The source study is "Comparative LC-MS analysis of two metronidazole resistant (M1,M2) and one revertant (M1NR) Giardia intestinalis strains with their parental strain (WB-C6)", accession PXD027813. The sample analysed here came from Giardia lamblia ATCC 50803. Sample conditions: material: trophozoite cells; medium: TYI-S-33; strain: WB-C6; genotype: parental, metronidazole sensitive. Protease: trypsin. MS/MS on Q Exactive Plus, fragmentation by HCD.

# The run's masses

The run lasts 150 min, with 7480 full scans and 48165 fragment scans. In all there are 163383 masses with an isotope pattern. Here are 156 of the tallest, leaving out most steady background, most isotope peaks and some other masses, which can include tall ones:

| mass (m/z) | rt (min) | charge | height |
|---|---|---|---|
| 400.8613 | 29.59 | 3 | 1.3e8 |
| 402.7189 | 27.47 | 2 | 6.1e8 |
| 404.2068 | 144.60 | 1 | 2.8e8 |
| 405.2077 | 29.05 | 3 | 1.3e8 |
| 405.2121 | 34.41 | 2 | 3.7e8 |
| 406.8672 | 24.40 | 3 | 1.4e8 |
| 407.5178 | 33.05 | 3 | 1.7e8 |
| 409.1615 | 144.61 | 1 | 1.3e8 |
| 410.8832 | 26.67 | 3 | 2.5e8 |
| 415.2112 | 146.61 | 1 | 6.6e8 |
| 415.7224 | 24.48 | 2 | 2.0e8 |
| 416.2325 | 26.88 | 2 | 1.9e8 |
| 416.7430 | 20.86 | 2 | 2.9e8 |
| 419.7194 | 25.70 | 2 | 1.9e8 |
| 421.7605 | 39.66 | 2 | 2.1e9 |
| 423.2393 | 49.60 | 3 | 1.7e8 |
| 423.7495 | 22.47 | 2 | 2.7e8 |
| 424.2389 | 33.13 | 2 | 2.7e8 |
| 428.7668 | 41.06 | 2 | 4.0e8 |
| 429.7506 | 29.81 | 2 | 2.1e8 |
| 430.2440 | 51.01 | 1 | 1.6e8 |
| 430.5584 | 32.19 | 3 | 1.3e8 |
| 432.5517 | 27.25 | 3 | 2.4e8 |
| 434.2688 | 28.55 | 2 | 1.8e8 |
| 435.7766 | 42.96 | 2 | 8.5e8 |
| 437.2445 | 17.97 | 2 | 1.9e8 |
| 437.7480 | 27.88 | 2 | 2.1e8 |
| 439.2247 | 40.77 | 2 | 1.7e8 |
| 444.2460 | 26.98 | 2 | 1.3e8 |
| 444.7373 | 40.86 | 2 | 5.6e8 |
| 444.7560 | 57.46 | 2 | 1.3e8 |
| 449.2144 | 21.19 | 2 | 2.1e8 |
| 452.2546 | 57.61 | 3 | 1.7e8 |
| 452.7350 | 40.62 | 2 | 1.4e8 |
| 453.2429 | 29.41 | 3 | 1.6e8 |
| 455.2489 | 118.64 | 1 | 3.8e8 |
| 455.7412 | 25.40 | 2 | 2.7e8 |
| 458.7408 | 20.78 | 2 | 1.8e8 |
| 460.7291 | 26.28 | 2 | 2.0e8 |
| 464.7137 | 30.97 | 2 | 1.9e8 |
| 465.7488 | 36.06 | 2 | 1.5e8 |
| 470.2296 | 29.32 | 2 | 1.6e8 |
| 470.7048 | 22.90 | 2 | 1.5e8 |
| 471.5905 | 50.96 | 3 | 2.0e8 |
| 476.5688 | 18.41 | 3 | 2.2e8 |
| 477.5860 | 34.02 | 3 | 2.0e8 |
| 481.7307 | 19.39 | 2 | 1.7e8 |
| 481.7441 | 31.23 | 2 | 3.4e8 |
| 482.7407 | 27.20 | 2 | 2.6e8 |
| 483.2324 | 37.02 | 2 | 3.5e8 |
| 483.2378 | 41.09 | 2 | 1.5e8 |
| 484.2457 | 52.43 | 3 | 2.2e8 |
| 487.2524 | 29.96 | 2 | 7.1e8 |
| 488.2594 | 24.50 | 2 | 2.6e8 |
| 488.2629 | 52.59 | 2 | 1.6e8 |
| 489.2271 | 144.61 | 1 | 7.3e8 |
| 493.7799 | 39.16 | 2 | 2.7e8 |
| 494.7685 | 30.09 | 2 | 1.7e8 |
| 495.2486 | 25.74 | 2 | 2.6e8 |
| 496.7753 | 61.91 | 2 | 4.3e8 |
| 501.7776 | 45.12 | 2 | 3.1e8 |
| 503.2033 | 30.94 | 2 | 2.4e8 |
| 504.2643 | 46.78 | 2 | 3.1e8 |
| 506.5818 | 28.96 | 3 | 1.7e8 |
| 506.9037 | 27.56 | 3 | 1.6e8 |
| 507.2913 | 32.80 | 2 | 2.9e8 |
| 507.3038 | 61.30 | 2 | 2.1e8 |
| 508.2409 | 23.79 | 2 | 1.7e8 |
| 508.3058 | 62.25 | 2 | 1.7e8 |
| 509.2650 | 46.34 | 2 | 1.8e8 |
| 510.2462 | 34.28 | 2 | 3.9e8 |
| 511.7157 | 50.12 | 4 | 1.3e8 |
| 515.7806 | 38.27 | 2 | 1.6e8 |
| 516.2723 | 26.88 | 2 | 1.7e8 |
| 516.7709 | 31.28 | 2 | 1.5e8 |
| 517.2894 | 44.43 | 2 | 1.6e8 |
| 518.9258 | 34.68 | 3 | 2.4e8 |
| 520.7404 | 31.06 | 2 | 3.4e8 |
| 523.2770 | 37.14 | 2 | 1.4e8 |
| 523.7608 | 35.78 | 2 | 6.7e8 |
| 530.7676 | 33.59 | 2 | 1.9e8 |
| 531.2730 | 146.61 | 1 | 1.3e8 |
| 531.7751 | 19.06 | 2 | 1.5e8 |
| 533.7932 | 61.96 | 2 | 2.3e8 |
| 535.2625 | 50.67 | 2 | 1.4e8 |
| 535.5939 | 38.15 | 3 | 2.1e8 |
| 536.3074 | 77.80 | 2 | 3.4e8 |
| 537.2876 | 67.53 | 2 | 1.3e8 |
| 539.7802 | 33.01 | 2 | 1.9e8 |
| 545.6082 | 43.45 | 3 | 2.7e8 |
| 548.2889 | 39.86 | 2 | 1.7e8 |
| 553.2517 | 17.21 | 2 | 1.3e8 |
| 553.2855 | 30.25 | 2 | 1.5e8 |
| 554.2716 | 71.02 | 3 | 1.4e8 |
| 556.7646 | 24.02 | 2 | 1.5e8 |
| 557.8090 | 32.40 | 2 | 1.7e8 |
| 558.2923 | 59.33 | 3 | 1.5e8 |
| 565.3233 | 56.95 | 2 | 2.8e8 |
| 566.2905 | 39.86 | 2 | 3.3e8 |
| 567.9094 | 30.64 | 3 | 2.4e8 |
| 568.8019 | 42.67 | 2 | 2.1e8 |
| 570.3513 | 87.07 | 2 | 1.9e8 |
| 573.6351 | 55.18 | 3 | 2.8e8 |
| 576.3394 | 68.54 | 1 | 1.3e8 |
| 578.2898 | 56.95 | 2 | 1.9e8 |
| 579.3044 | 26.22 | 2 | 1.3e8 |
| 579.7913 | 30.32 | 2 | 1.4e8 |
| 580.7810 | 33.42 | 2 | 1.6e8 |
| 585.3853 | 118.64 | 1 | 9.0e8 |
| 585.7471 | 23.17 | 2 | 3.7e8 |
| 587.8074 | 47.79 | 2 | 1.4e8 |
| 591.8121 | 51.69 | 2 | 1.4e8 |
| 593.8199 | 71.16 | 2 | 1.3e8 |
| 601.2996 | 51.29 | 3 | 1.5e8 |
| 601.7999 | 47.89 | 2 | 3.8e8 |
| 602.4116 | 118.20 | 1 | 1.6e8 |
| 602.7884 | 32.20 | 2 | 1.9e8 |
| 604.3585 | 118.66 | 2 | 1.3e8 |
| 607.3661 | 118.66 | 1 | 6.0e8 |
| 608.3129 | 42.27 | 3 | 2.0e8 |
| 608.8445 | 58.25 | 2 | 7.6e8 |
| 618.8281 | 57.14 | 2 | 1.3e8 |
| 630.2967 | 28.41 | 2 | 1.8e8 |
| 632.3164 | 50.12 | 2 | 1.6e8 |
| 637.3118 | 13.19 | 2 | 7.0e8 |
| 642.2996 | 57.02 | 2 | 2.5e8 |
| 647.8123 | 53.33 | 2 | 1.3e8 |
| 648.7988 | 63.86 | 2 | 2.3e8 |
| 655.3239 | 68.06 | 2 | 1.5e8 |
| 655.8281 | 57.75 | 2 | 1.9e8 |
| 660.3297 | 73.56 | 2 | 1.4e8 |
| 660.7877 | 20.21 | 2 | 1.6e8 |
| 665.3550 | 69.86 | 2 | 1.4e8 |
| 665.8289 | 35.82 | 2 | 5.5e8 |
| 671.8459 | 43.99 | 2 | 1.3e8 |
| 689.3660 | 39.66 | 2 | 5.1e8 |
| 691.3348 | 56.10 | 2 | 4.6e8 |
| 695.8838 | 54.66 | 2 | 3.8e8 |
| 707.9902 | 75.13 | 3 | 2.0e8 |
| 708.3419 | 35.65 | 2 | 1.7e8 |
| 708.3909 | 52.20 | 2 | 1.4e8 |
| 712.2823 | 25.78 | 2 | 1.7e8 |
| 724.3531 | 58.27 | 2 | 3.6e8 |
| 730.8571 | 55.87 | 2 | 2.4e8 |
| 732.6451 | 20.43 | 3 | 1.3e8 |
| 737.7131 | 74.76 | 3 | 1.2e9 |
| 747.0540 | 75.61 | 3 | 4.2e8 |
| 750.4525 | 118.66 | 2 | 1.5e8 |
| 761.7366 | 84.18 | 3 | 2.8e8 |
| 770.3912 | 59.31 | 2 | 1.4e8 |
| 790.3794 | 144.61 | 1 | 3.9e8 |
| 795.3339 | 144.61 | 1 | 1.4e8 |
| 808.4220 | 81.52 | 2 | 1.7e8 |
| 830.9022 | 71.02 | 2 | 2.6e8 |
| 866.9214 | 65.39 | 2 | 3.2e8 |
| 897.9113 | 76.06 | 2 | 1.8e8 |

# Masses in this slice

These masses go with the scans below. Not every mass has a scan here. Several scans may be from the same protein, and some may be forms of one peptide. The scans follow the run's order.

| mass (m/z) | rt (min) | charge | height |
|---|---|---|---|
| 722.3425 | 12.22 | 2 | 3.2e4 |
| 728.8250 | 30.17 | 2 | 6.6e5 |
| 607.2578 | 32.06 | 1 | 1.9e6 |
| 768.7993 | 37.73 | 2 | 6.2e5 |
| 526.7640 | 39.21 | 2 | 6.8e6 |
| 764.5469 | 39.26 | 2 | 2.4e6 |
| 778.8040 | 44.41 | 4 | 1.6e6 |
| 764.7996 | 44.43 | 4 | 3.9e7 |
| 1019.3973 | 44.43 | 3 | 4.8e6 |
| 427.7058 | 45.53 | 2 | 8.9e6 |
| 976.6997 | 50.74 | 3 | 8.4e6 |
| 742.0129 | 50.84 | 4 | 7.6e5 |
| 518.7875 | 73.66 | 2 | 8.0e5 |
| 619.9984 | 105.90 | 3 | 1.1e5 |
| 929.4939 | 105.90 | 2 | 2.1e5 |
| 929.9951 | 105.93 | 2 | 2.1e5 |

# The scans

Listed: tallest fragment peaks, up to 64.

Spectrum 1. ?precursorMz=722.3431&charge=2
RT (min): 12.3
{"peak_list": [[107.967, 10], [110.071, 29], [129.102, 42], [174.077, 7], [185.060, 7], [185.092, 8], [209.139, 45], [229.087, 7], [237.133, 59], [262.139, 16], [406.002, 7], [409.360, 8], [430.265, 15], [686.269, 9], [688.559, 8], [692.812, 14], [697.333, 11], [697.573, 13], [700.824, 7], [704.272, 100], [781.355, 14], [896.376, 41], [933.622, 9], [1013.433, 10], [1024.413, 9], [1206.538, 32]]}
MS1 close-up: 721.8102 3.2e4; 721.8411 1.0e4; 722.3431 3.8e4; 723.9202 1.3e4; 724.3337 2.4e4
Top candidate: HVSDTEESQPVSK isolated at M+1
Certainty: 0.60
Runners-up: none
Source protein: Uncharacterized protein (GL50803_0094534, A8BWX4), if the peptide is right
What each peak is: b2 = 237.133; a2 = 209.139; y1-H2O = 129.102; y11 = 1206.538; imm H = 110.071; y4 = 430.265; b9 = 1013.433

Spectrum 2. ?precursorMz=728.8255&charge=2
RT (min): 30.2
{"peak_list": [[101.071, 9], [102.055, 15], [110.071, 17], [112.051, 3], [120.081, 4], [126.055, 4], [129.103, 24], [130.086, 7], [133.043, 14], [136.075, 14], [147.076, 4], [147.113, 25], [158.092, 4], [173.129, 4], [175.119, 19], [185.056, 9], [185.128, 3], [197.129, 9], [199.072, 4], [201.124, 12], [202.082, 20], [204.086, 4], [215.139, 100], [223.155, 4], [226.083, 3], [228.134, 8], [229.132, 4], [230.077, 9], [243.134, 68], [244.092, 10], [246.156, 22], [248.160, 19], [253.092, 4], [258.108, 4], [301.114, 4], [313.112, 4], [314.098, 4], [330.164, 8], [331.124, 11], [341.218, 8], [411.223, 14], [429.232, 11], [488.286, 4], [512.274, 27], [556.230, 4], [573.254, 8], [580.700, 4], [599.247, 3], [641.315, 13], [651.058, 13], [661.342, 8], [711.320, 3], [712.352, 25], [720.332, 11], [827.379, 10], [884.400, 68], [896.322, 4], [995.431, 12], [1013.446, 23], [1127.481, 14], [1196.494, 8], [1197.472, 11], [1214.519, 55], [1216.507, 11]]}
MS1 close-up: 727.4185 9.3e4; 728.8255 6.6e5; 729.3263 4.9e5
Top candidate: LESNEGDAETYTK
Certainty: 0.99
Runners-up: none
Source protein: Uncharacterized protein (GL50803_0094534, A8BWX4)
What each peak is: a2 = 215.139; y8 = 884.400; b2 = 243.134; y11 = 1214.519; y4 = 512.274; y6 = 712.352; y1 = 147.113; y1-H2O = 129.103; y9 = 1013.446; SN internal = 202.082; y2 = 248.160; imm E = 102.055; y10 = 1127.481; imm Y = 136.075; y3 = 411.223; y5 = 641.315; y9-H2O = 995.431; ESN internal = 331.124; NE internal = 244.092; y7 = 827.379; b3 = 330.164; b5 = 573.254; y11-H2O = 1196.494; y1-NH3 = 130.086; ESN-H2O internal = 313.112; NEG internal = 301.114; b5-NH3 = 556.230; y11-NH3²⁺ = 599.247; NE-H2O internal = 226.083

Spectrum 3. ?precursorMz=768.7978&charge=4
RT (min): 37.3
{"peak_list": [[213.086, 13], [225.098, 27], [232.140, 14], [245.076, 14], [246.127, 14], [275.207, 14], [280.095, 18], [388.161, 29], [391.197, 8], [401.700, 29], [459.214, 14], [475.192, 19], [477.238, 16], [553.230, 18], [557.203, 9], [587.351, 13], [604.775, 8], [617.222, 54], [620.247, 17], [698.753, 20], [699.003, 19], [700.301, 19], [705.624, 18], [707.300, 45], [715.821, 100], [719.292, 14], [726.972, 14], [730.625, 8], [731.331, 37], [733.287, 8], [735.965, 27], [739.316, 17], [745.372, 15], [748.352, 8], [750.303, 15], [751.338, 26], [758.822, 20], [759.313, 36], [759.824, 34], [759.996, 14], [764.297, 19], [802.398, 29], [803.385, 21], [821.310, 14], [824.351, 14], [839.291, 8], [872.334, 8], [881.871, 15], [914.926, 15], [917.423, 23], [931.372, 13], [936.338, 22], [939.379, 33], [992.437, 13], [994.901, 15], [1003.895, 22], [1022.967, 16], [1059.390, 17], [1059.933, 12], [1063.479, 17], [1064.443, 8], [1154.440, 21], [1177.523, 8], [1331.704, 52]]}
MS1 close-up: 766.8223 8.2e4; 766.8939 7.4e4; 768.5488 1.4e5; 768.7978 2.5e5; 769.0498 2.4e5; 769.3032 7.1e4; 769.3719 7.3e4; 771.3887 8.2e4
Top candidate: M[Oxidation]PEGADFGDEEDDDNKDEEDGPDEEKK isolated at M+1
Certainty: 0.90
Runners-up: none
Source protein: Wos2 protein (GL50803_0010429, A8BM82)
What each peak is: b6 = 617.222; y16²⁺ = 939.379; y7 = 802.398; y7²⁺ = 401.700; y8 = 917.423; y17²⁺ = 1003.895; b9 = 936.338; y20²⁺ = 1154.440; b7 = 764.297; y6 = 745.372; y17-H2O²⁺ = 994.901; y15²⁺ = 881.871; y2 = 275.207; y14²⁺ = 824.351; y8²⁺ = 459.214; b8 = 821.310

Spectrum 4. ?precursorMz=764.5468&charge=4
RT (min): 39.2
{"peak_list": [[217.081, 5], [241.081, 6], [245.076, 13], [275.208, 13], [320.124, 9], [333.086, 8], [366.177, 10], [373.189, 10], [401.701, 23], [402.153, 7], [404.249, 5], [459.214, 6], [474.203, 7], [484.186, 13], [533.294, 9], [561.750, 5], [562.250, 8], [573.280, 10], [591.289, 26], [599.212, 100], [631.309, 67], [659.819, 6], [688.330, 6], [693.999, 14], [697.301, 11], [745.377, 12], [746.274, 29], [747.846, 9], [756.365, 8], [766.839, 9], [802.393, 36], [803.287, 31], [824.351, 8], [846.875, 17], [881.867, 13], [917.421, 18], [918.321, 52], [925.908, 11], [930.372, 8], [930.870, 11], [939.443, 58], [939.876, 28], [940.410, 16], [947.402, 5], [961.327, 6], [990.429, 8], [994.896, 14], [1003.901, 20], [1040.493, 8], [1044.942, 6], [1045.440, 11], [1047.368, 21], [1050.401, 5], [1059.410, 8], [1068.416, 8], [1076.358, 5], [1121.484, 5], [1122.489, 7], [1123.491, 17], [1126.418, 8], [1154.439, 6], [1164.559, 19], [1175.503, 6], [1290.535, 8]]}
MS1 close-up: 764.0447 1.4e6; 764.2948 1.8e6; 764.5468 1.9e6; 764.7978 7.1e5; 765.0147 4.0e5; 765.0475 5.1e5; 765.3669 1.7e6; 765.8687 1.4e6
Top candidate: MPEGADFGDEEDDDNKDEEDGPDEEKK
Certainty: 0.99
Runners-up: none
Source protein: Wos2 protein (GL50803_0010429, A8BM82)
What each peak is: y7 = 802.393; y7²⁺ = 401.701; y17²⁺ = 1003.901; y8 = 917.421; y17-H2O²⁺ = 994.896; y2 = 275.208; y15²⁺ = 881.867; y6 = 745.377; y16-NH3²⁺ = 930.870; y6²⁺ = 373.189; y13²⁺ = 766.839; y4 = 533.294; DFG internal = 320.124; y18²⁺ = 1068.416; y14²⁺ = 824.351; y16-H2O²⁺ = 930.372; y18-H2O²⁺ = 1059.410; y11 = 1290.535; y20²⁺ = 1154.439; y10 = 1175.503; y8²⁺ = 459.214; y3 = 404.249

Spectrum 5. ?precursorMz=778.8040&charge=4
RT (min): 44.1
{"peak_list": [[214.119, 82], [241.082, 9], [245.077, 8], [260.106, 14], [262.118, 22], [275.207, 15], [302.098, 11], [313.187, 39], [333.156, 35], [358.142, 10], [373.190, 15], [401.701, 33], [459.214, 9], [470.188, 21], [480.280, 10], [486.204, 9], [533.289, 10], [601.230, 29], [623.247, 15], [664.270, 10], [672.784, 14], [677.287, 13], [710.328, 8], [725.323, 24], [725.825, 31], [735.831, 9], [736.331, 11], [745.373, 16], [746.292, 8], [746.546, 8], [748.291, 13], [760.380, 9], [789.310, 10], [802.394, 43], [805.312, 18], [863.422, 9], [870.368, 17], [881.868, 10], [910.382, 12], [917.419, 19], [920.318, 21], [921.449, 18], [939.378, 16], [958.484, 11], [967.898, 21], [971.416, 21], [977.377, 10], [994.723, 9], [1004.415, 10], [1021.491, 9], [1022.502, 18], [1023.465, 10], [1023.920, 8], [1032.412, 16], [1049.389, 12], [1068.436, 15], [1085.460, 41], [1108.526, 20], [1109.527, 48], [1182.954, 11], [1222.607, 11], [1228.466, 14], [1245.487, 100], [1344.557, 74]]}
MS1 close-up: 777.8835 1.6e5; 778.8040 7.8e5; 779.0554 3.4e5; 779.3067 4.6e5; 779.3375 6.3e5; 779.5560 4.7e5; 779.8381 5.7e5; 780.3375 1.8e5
Top candidate: MPEGADFGDEE[Carbamidomethyl]DDDNKDEEDGPDEEKK
Certainty: 0.20
Runners-up: MPEGADFGDEED[Carbamidomethyl]DDNKDEEDGPDEEKK (confidence 0.10); MPEGADFGDEEDDDNKDEE[Carbamidomethyl]DGPDEEKK (confidence 0.10); MPEGADFGDEEDDDNKD[Carbamidomethyl]EEDGPDEEKK (confidence 0.05)
Source protein: Wos2 protein (GL50803_0010429, A8BM82), if the peptide is right
What each peak is (first sequence): y7 = 802.394; y7²⁺ = 401.701; b6 = 601.230; PEGAD internal = 470.188; y8 = 917.419; b8 = 805.312; y17²⁺ = 1032.412; y16²⁺ = 939.378; y6 = 745.373; y2 = 275.207; y6²⁺ = 373.190; b7 = 748.291; b10 = 1049.389; y20²⁺ = 1182.954; GDE internal = 302.098; y15²⁺ = 881.868; y4 = 533.289; b3 = 358.142; b5 = 486.204; y8²⁺ = 459.214

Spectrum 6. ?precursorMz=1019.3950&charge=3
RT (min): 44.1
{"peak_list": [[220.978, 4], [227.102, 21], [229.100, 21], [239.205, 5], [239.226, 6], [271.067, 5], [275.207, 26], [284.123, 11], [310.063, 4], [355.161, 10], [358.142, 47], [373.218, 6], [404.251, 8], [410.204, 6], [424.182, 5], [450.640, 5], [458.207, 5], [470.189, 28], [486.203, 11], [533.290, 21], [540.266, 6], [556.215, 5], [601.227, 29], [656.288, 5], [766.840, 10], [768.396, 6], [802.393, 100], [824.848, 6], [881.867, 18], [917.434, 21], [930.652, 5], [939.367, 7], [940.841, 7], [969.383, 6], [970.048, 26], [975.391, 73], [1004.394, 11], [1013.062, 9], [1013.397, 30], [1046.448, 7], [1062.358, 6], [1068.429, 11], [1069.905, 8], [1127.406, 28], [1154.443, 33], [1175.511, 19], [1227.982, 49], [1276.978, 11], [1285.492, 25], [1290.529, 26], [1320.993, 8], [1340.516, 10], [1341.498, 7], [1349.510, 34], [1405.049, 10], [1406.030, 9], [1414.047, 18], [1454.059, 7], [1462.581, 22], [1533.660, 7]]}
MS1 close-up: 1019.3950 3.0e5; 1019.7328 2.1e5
Top candidate: MPEGADFGDEEDDDNKDEEDGPDEEKK isolated at M+1
Certainty: 0.99
Runners-up: none
Source protein: Wos2 protein (GL50803_0010429, A8BM82)
What each peak is: y7 = 802.393; y21²⁺ = 1227.982; b3 = 358.142; y24²⁺ = 1349.510; y20²⁺ = 1154.443; precursor-NH3³⁺ = 1013.397; b6 = 601.227; b20²⁺ = 1127.406; PEGAD internal = 470.189; y11 = 1290.529; y2 = 275.207; y22²⁺ = 1285.492; y26²⁺ = 1462.581; y8 = 917.434; y4 = 533.290; b2 = 229.100; PE internal = 227.102; y10 = 1175.511; y25²⁺ = 1414.047; y15²⁺ = 881.867; y22-NH3²⁺ = 1276.978; b5 = 486.203; PEG internal = 284.123; y18²⁺ = 1068.429; y13²⁺ = 766.840; PEGA internal = 355.161; y24-H2O²⁺ = 1340.516; y25-H2O²⁺ = 1405.049; precursor-H2O³⁺ = 1013.062; y23²⁺ = 1320.993; y3 = 404.251; y26-NH3²⁺ = 1454.059; y16²⁺ = 939.367; b17²⁺ = 940.841; y9 = 1046.448; a5 = 458.207

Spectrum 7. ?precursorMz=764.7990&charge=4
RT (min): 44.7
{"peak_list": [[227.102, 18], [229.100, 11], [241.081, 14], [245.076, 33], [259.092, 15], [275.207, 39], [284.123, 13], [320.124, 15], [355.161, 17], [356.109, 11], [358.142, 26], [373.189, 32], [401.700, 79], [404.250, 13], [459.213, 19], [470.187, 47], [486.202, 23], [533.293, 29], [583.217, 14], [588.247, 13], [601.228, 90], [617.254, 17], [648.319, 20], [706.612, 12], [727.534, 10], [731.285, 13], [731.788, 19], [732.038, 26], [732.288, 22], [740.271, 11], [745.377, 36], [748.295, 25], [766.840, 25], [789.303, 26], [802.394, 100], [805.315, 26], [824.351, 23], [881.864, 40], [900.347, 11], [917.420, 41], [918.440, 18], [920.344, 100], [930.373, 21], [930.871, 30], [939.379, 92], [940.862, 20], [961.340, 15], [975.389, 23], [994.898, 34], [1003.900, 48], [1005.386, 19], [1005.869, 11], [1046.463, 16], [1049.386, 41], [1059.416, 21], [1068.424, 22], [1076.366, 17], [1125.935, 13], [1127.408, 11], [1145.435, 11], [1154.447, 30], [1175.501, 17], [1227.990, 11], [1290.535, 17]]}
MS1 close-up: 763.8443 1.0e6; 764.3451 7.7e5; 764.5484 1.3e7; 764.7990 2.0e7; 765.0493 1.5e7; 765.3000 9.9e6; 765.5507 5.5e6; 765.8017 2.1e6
Top candidate: MPEGADFGDEEDDDNKDEEDGPDEEKK isolated at M+1
Certainty: 0.99
Runners-up: none
Source protein: Wos2 protein (GL50803_0010429, A8BM82)
What each peak is: b9 = 920.344; y7 = 802.394; y16²⁺ = 939.379; b6 = 601.228; y7²⁺ = 401.700; y17²⁺ = 1003.900; PEGAD internal = 470.187; y8 = 917.420; b10 = 1049.386; y15²⁺ = 881.864; y2 = 275.207; y6 = 745.377; y17-H2O²⁺ = 994.898; DE internal = 245.076; y6²⁺ = 373.189; y16-NH3²⁺ = 930.871; y20²⁺ = 1154.447; y4 = 533.293; y26⁴⁺ iso1 = 732.038; b8 = 805.315; b3 = 358.142; b7 = 748.295; y13²⁺ = 766.840; y14²⁺ = 824.351; y26³⁺ = 975.389; b5 = 486.202; y26⁴⁺ iso2 = 732.288; y18²⁺ = 1068.424; y16-H2O²⁺ = 930.373; y18-H2O²⁺ = 1059.416; y5 = 648.319; y26⁴⁺ = 731.788; y8²⁺ = 459.213; PE internal = 227.102; y11 = 1290.535; PEGA internal = 355.161; PEGADF internal = 617.254; y10 = 1175.501; y9 = 1046.463; EE internal = 259.092; DFG internal = 320.124; EE-H2O internal = 241.081; b6-H2O = 583.217; PEG internal = 284.123; y3 = 404.250; y19²⁺ = 1125.935; b2 = 229.100; y21²⁺ = 1227.990; y20-H2O²⁺ = 1145.435

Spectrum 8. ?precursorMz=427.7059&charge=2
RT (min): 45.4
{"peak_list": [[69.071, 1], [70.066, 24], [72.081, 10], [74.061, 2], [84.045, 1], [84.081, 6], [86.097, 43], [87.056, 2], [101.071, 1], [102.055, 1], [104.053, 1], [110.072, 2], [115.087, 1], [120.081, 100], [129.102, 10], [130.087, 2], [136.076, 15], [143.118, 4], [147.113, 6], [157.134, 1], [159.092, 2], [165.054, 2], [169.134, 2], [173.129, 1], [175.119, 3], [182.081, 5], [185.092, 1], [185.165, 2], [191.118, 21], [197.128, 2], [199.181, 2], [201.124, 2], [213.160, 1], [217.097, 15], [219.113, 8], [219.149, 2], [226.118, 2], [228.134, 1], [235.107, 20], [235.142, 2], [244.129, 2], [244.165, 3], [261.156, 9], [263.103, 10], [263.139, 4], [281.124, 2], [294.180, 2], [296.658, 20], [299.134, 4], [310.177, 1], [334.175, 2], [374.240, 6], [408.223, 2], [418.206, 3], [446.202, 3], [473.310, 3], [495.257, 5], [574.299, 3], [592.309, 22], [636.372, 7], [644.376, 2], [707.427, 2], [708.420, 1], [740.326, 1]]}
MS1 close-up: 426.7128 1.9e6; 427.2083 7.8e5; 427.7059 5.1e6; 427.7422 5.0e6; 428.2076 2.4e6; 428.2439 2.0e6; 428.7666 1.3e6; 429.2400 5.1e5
Top candidate: FDPSNFK
Certainty: 0.98
Runners-up: none
Source protein: Wos2 protein (GL50803_0010429, A8BM82)
What each peak is: imm F = 120.081; imm P = 70.066; y5 = 592.309; y5²⁺ = 296.658; a2 = 235.107; y1-H2O = 129.102; b2 = 263.103; y1 = 147.113; imm K-NH3 = 84.081; y4 = 495.257; PSN internal = 299.134; y5-H2O = 574.299; PSNF internal = 446.202; y2 = 294.180; y1-NH3 = 130.087; y3 = 408.223; imm N = 87.056; PSN-H2O internal = 281.124; PS internal = 185.092

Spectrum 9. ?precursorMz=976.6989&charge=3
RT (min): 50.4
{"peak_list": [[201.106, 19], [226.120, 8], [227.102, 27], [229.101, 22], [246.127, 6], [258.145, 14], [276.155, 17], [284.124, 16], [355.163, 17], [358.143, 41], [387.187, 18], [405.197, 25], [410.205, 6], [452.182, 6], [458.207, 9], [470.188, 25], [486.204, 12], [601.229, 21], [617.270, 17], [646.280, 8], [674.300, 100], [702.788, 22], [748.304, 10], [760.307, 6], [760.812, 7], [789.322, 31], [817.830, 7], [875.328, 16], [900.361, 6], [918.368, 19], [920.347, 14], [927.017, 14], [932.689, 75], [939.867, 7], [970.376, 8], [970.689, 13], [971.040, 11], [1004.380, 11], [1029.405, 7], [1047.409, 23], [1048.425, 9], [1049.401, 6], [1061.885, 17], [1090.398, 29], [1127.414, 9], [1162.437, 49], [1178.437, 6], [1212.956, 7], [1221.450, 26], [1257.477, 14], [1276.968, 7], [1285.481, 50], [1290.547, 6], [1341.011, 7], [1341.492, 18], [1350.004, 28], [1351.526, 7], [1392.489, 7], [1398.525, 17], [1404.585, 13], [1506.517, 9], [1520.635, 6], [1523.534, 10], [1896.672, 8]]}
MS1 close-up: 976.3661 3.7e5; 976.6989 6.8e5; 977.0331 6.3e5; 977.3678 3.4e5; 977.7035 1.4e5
Top candidate: MPEGADFGDEEDDDNKDEEDGPDEEK isolated at M+1
Certainty: 0.99
Runners-up: none
Source protein: Wos2 protein (GL50803_0010429, A8BM82)
What each peak is: y6 = 674.300; y25³⁺ = 932.689; y23²⁺ = 1285.481; y10 = 1162.437; b3 = 358.143; y7 = 789.322; y19²⁺ = 1090.398; y24²⁺ = 1350.004; PE internal = 227.102; y21²⁺ = 1221.450; PEGAD internal = 470.188; y3 = 405.197; y9 = 1047.409; y12²⁺ = 702.788; b2 = 229.101; b6 = 601.229; y8 = 918.368; a2 = 201.106; y24-NH3²⁺ = 1341.492; y3-H2O = 387.187; PEGA internal = 355.163; y18²⁺ = 1061.885; y5 = 617.270; y25²⁺ = 1398.525; y2 = 276.155; PEG internal = 284.124; y15²⁺ = 875.328; b9 = 920.347; y2-H2O = 258.145; precursor-NH3³⁺ = 970.689; y12 = 1404.585; b5 = 486.204; y17²⁺ = 1004.380; b14 = 1523.534; b7 = 748.304; a5 = 458.207; b20²⁺ = 1127.414; precursor-H2O³⁺ = 970.376; y21-NH3²⁺ = 1212.956; y14²⁺ = 817.830; y9-H2O = 1029.405; y13²⁺ iso1 = 760.812; y16²⁺ = 939.867; y23-NH3²⁺ = 1276.968; y24-H2O²⁺ = 1341.011; y11 = 1290.547; y13²⁺ = 760.307; y8-H2O = 900.361; b11 = 1178.437; b10 = 1049.401

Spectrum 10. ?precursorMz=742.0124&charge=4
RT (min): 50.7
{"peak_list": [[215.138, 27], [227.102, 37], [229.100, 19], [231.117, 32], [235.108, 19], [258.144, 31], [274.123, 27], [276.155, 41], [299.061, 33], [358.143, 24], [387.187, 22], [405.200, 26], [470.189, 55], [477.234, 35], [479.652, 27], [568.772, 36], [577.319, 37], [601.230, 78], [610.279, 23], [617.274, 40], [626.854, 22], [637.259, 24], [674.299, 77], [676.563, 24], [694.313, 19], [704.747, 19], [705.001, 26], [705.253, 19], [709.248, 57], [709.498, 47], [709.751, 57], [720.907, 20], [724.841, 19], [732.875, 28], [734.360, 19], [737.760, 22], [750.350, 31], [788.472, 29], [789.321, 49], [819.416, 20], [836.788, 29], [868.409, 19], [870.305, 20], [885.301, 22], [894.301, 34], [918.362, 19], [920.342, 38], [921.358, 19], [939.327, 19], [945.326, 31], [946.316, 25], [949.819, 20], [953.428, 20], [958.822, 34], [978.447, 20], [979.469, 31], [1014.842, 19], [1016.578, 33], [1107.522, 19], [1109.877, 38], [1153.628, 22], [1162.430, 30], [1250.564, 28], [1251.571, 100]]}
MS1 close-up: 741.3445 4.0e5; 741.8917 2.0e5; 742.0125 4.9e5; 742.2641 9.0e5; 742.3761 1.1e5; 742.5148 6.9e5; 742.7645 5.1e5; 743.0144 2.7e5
Top candidate: MPEGADFGDEEDDDNKDEEDGPDEEK plus a calcium ion in place of two protons (+37.947 Da), site not determined
Certainty: 0.90
Runners-up: none
Source protein: Wos2 protein (GL50803_0010429, A8BM82)
What each peak is: b6 = 601.230; y6 = 674.299; y25⁴⁺ iso2 = 709.751; y25⁴⁺ = 709.248; PEGAD internal = 470.189; y7 = 789.321; y25⁴⁺ iso1 = 709.498; y2 = 276.155; y5 = 617.274; b9 = 920.342; y16²⁺ = 958.822; y15²⁺ = 894.301; y25³⁺ = 945.326; y2-H2O = 258.144; y10 = 1162.430; y14²⁺ = 836.788; y3 = 405.200; y11-NH3²⁺ = 637.259; b3 = 358.143; y15-H2O²⁺ = 885.301; y3-H2O = 387.187; precursor-NH3⁴⁺ = 737.760; y18³⁺ = 720.907; y16-H2O²⁺ = 949.819; y8 = 918.362; b2 = 229.100; y17-NH3²⁺ = 1014.842

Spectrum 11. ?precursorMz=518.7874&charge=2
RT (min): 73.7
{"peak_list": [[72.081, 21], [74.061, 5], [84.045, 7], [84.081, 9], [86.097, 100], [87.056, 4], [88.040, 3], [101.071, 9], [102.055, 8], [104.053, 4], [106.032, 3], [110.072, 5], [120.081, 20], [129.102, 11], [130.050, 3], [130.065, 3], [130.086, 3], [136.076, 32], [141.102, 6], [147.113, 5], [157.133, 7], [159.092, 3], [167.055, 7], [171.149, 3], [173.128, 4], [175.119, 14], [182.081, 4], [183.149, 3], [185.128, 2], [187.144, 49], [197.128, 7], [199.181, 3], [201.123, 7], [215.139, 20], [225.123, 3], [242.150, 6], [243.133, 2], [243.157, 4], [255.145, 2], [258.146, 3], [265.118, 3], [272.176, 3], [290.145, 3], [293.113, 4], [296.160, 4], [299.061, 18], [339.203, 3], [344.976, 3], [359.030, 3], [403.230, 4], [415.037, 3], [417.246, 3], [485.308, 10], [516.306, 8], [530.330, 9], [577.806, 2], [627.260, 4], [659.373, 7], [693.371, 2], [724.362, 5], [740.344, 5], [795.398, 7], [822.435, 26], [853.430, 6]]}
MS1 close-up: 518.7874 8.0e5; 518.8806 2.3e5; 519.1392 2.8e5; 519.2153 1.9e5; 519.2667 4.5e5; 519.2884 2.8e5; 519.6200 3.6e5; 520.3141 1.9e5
Top candidate: TLYELLER
Certainty: 0.99
Runners-up: none
Source protein: Translation initiation factor eIF2B subunit alpha (GL50803_0091911, A8BJN3)
What each peak is: imm L/I = 86.097; a2 = 187.144; imm Y = 136.076; y6 = 822.435; b2 = 215.139; y1 = 175.119; y4 = 530.330; imm E = 102.055; y5 = 659.373; imm E-H2O = 84.045; b2-H2O = 197.128; a1 = 74.061; YE internal = 293.113; EL-H2O internal = 225.123; y3 = 417.246; YE-CO internal = 265.118; EL internal = 243.133

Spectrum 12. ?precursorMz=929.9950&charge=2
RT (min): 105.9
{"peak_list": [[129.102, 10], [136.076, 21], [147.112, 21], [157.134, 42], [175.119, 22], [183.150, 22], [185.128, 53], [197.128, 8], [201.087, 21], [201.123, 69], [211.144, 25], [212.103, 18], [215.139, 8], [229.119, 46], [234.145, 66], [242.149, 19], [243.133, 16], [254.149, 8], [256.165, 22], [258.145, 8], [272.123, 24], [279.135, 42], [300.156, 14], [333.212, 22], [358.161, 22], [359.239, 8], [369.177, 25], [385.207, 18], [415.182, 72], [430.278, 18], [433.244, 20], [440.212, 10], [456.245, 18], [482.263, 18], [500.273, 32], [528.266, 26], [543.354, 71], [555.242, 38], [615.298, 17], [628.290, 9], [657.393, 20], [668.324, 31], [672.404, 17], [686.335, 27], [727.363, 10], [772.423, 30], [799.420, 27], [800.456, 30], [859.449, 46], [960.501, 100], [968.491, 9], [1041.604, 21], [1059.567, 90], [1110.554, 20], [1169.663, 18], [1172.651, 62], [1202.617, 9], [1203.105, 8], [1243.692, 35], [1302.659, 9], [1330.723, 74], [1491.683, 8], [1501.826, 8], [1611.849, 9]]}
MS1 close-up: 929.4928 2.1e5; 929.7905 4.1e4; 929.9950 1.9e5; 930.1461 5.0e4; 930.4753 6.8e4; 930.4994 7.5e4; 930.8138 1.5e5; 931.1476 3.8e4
Top candidate: DIEGLSALVTSDNPLVSK isolated at M+1
Certainty: 0.99
Runners-up: none
Source protein: Uncharacterized protein (GL50803_007350, A0A644F1P3)
What each peak is: y9 = 960.501; y10 = 1059.567; y13 = 1330.723; b4 = 415.182; y5 = 543.354; a2 = 201.123; y2 = 234.145; y11 = 1172.651; AL internal = 185.128; b2 = 229.119; y8 = 859.449; AL-CO internal = 157.134; y12 = 1243.692; a5 = 500.273; b7-H2O = 668.324; y7 = 772.423; b7 = 686.335; b8 = 799.420; b5 = 528.266; PL internal = 211.144; b3 = 358.161; PL-CO internal = 183.150; y3 = 333.212; y1 = 147.112; y6 = 657.393; NP internal = 212.103; b6 = 615.298; IE internal = 243.133; IEG internal = 300.156; y1-H2O = 129.102; DNPL internal = 440.212; y16-H2O = 1611.849; IE-CO internal = 215.139; GLS internal = 258.145

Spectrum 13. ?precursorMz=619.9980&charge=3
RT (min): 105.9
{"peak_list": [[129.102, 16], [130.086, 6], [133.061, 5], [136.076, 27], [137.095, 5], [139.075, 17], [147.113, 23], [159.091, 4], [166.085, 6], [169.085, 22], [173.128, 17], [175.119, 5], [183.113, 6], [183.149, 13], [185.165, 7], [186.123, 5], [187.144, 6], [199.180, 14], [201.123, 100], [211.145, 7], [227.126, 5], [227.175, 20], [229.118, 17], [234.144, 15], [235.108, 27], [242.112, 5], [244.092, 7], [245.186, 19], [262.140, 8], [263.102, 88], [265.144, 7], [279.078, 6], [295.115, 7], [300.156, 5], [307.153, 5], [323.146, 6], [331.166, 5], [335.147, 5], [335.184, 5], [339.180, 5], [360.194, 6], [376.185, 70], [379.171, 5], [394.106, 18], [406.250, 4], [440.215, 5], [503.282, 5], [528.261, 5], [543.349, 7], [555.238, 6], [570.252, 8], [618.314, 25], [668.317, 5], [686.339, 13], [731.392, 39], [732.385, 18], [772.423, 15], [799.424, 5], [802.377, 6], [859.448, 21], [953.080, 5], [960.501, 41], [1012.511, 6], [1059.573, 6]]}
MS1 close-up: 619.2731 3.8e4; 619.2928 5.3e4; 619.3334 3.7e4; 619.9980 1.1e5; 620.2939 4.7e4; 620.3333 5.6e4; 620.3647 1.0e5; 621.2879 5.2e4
Top candidate: DIEGLSALVTSDNPLVSK
Certainty: 0.99
Runners-up: none
Source protein: Uncharacterized protein (GL50803_007350, A0A644F1P3)
What each peak is: a2 = 201.123; y9 = 960.501; y1 = 147.113; y8 = 859.448; b2 = 229.118; y1-H2O = 129.102; y7 = 772.423; y2 = 234.144; b7 = 686.339; y5 = 543.349; y10 = 1059.573; y1-NH3 = 130.086; b7-H2O = 668.317; b8 = 799.424; IEG internal = 300.156; DNPL internal = 440.215; b5 = 528.261

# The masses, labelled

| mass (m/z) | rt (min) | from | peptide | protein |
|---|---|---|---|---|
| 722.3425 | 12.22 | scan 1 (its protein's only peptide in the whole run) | HVSDTEESQPVSK isolated at M+1 (uncertain) | Uncharacterized protein (A8BWX4), if the peptide is right (rests on one peptide) |
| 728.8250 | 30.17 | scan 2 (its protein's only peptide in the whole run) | LESNEGDAETYTK | Uncharacterized protein (A8BWX4) (rests on one peptide) |
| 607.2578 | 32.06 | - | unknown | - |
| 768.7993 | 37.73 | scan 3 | M[Oxidation]PEGADFGDEEDDDNKDEEDGPDEEKK isolated at M+1 | Wos2 protein (A8BM82) |
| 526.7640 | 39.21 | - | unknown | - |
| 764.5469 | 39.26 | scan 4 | MPEGADFGDEEDDDNKDEEDGPDEEKK | Wos2 protein (A8BM82) |
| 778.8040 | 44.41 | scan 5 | MPEGADFGDEE[Carbamidomethyl]DDDNKDEEDGPDEEKK (only a guess) | Wos2 protein (A8BM82), if the peptide is right |
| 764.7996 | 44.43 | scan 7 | MPEGADFGDEEDDDNKDEEDGPDEEKK isolated at M+1 | Wos2 protein (A8BM82) |
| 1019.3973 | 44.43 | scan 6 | MPEGADFGDEEDDDNKDEEDGPDEEKK isolated at M+1 | Wos2 protein (A8BM82) |
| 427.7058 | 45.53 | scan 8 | FDPSNFK | Wos2 protein (A8BM82) |
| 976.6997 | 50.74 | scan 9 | MPEGADFGDEEDDDNKDEEDGPDEEK isolated at M+1 | Wos2 protein (A8BM82) |
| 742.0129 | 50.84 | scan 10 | MPEGADFGDEEDDDNKDEEDGPDEEK + a calcium ion in place of two protons (+37.947 Da) (site open) | Wos2 protein (A8BM82) |
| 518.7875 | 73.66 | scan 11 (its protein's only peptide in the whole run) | TLYELLER | Translation initiation factor eIF2B subunit alpha (A8BJN3) (rests on one peptide) |
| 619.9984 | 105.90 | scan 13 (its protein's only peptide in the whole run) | DIEGLSALVTSDNPLVSK | Uncharacterized protein (A0A644F1P3) (rests on one peptide) |
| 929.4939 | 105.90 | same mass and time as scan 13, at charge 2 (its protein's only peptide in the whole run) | DIEGLSALVTSDNPLVSK | Uncharacterized protein (A0A644F1P3) (rests on one peptide) |
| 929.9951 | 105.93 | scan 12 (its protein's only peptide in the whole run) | DIEGLSALVTSDNPLVSK isolated at M+1 | Uncharacterized protein (A0A644F1P3) (rests on one peptide) |

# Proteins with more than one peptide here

- Scans 3, 4, 6, 7, 8, 9 and 10: 3 peptides of Wos2 protein (GL50803_0010429, A8BM82). These scans cover residues 143-176 of its 185 residues. Scan 5 may belong here too.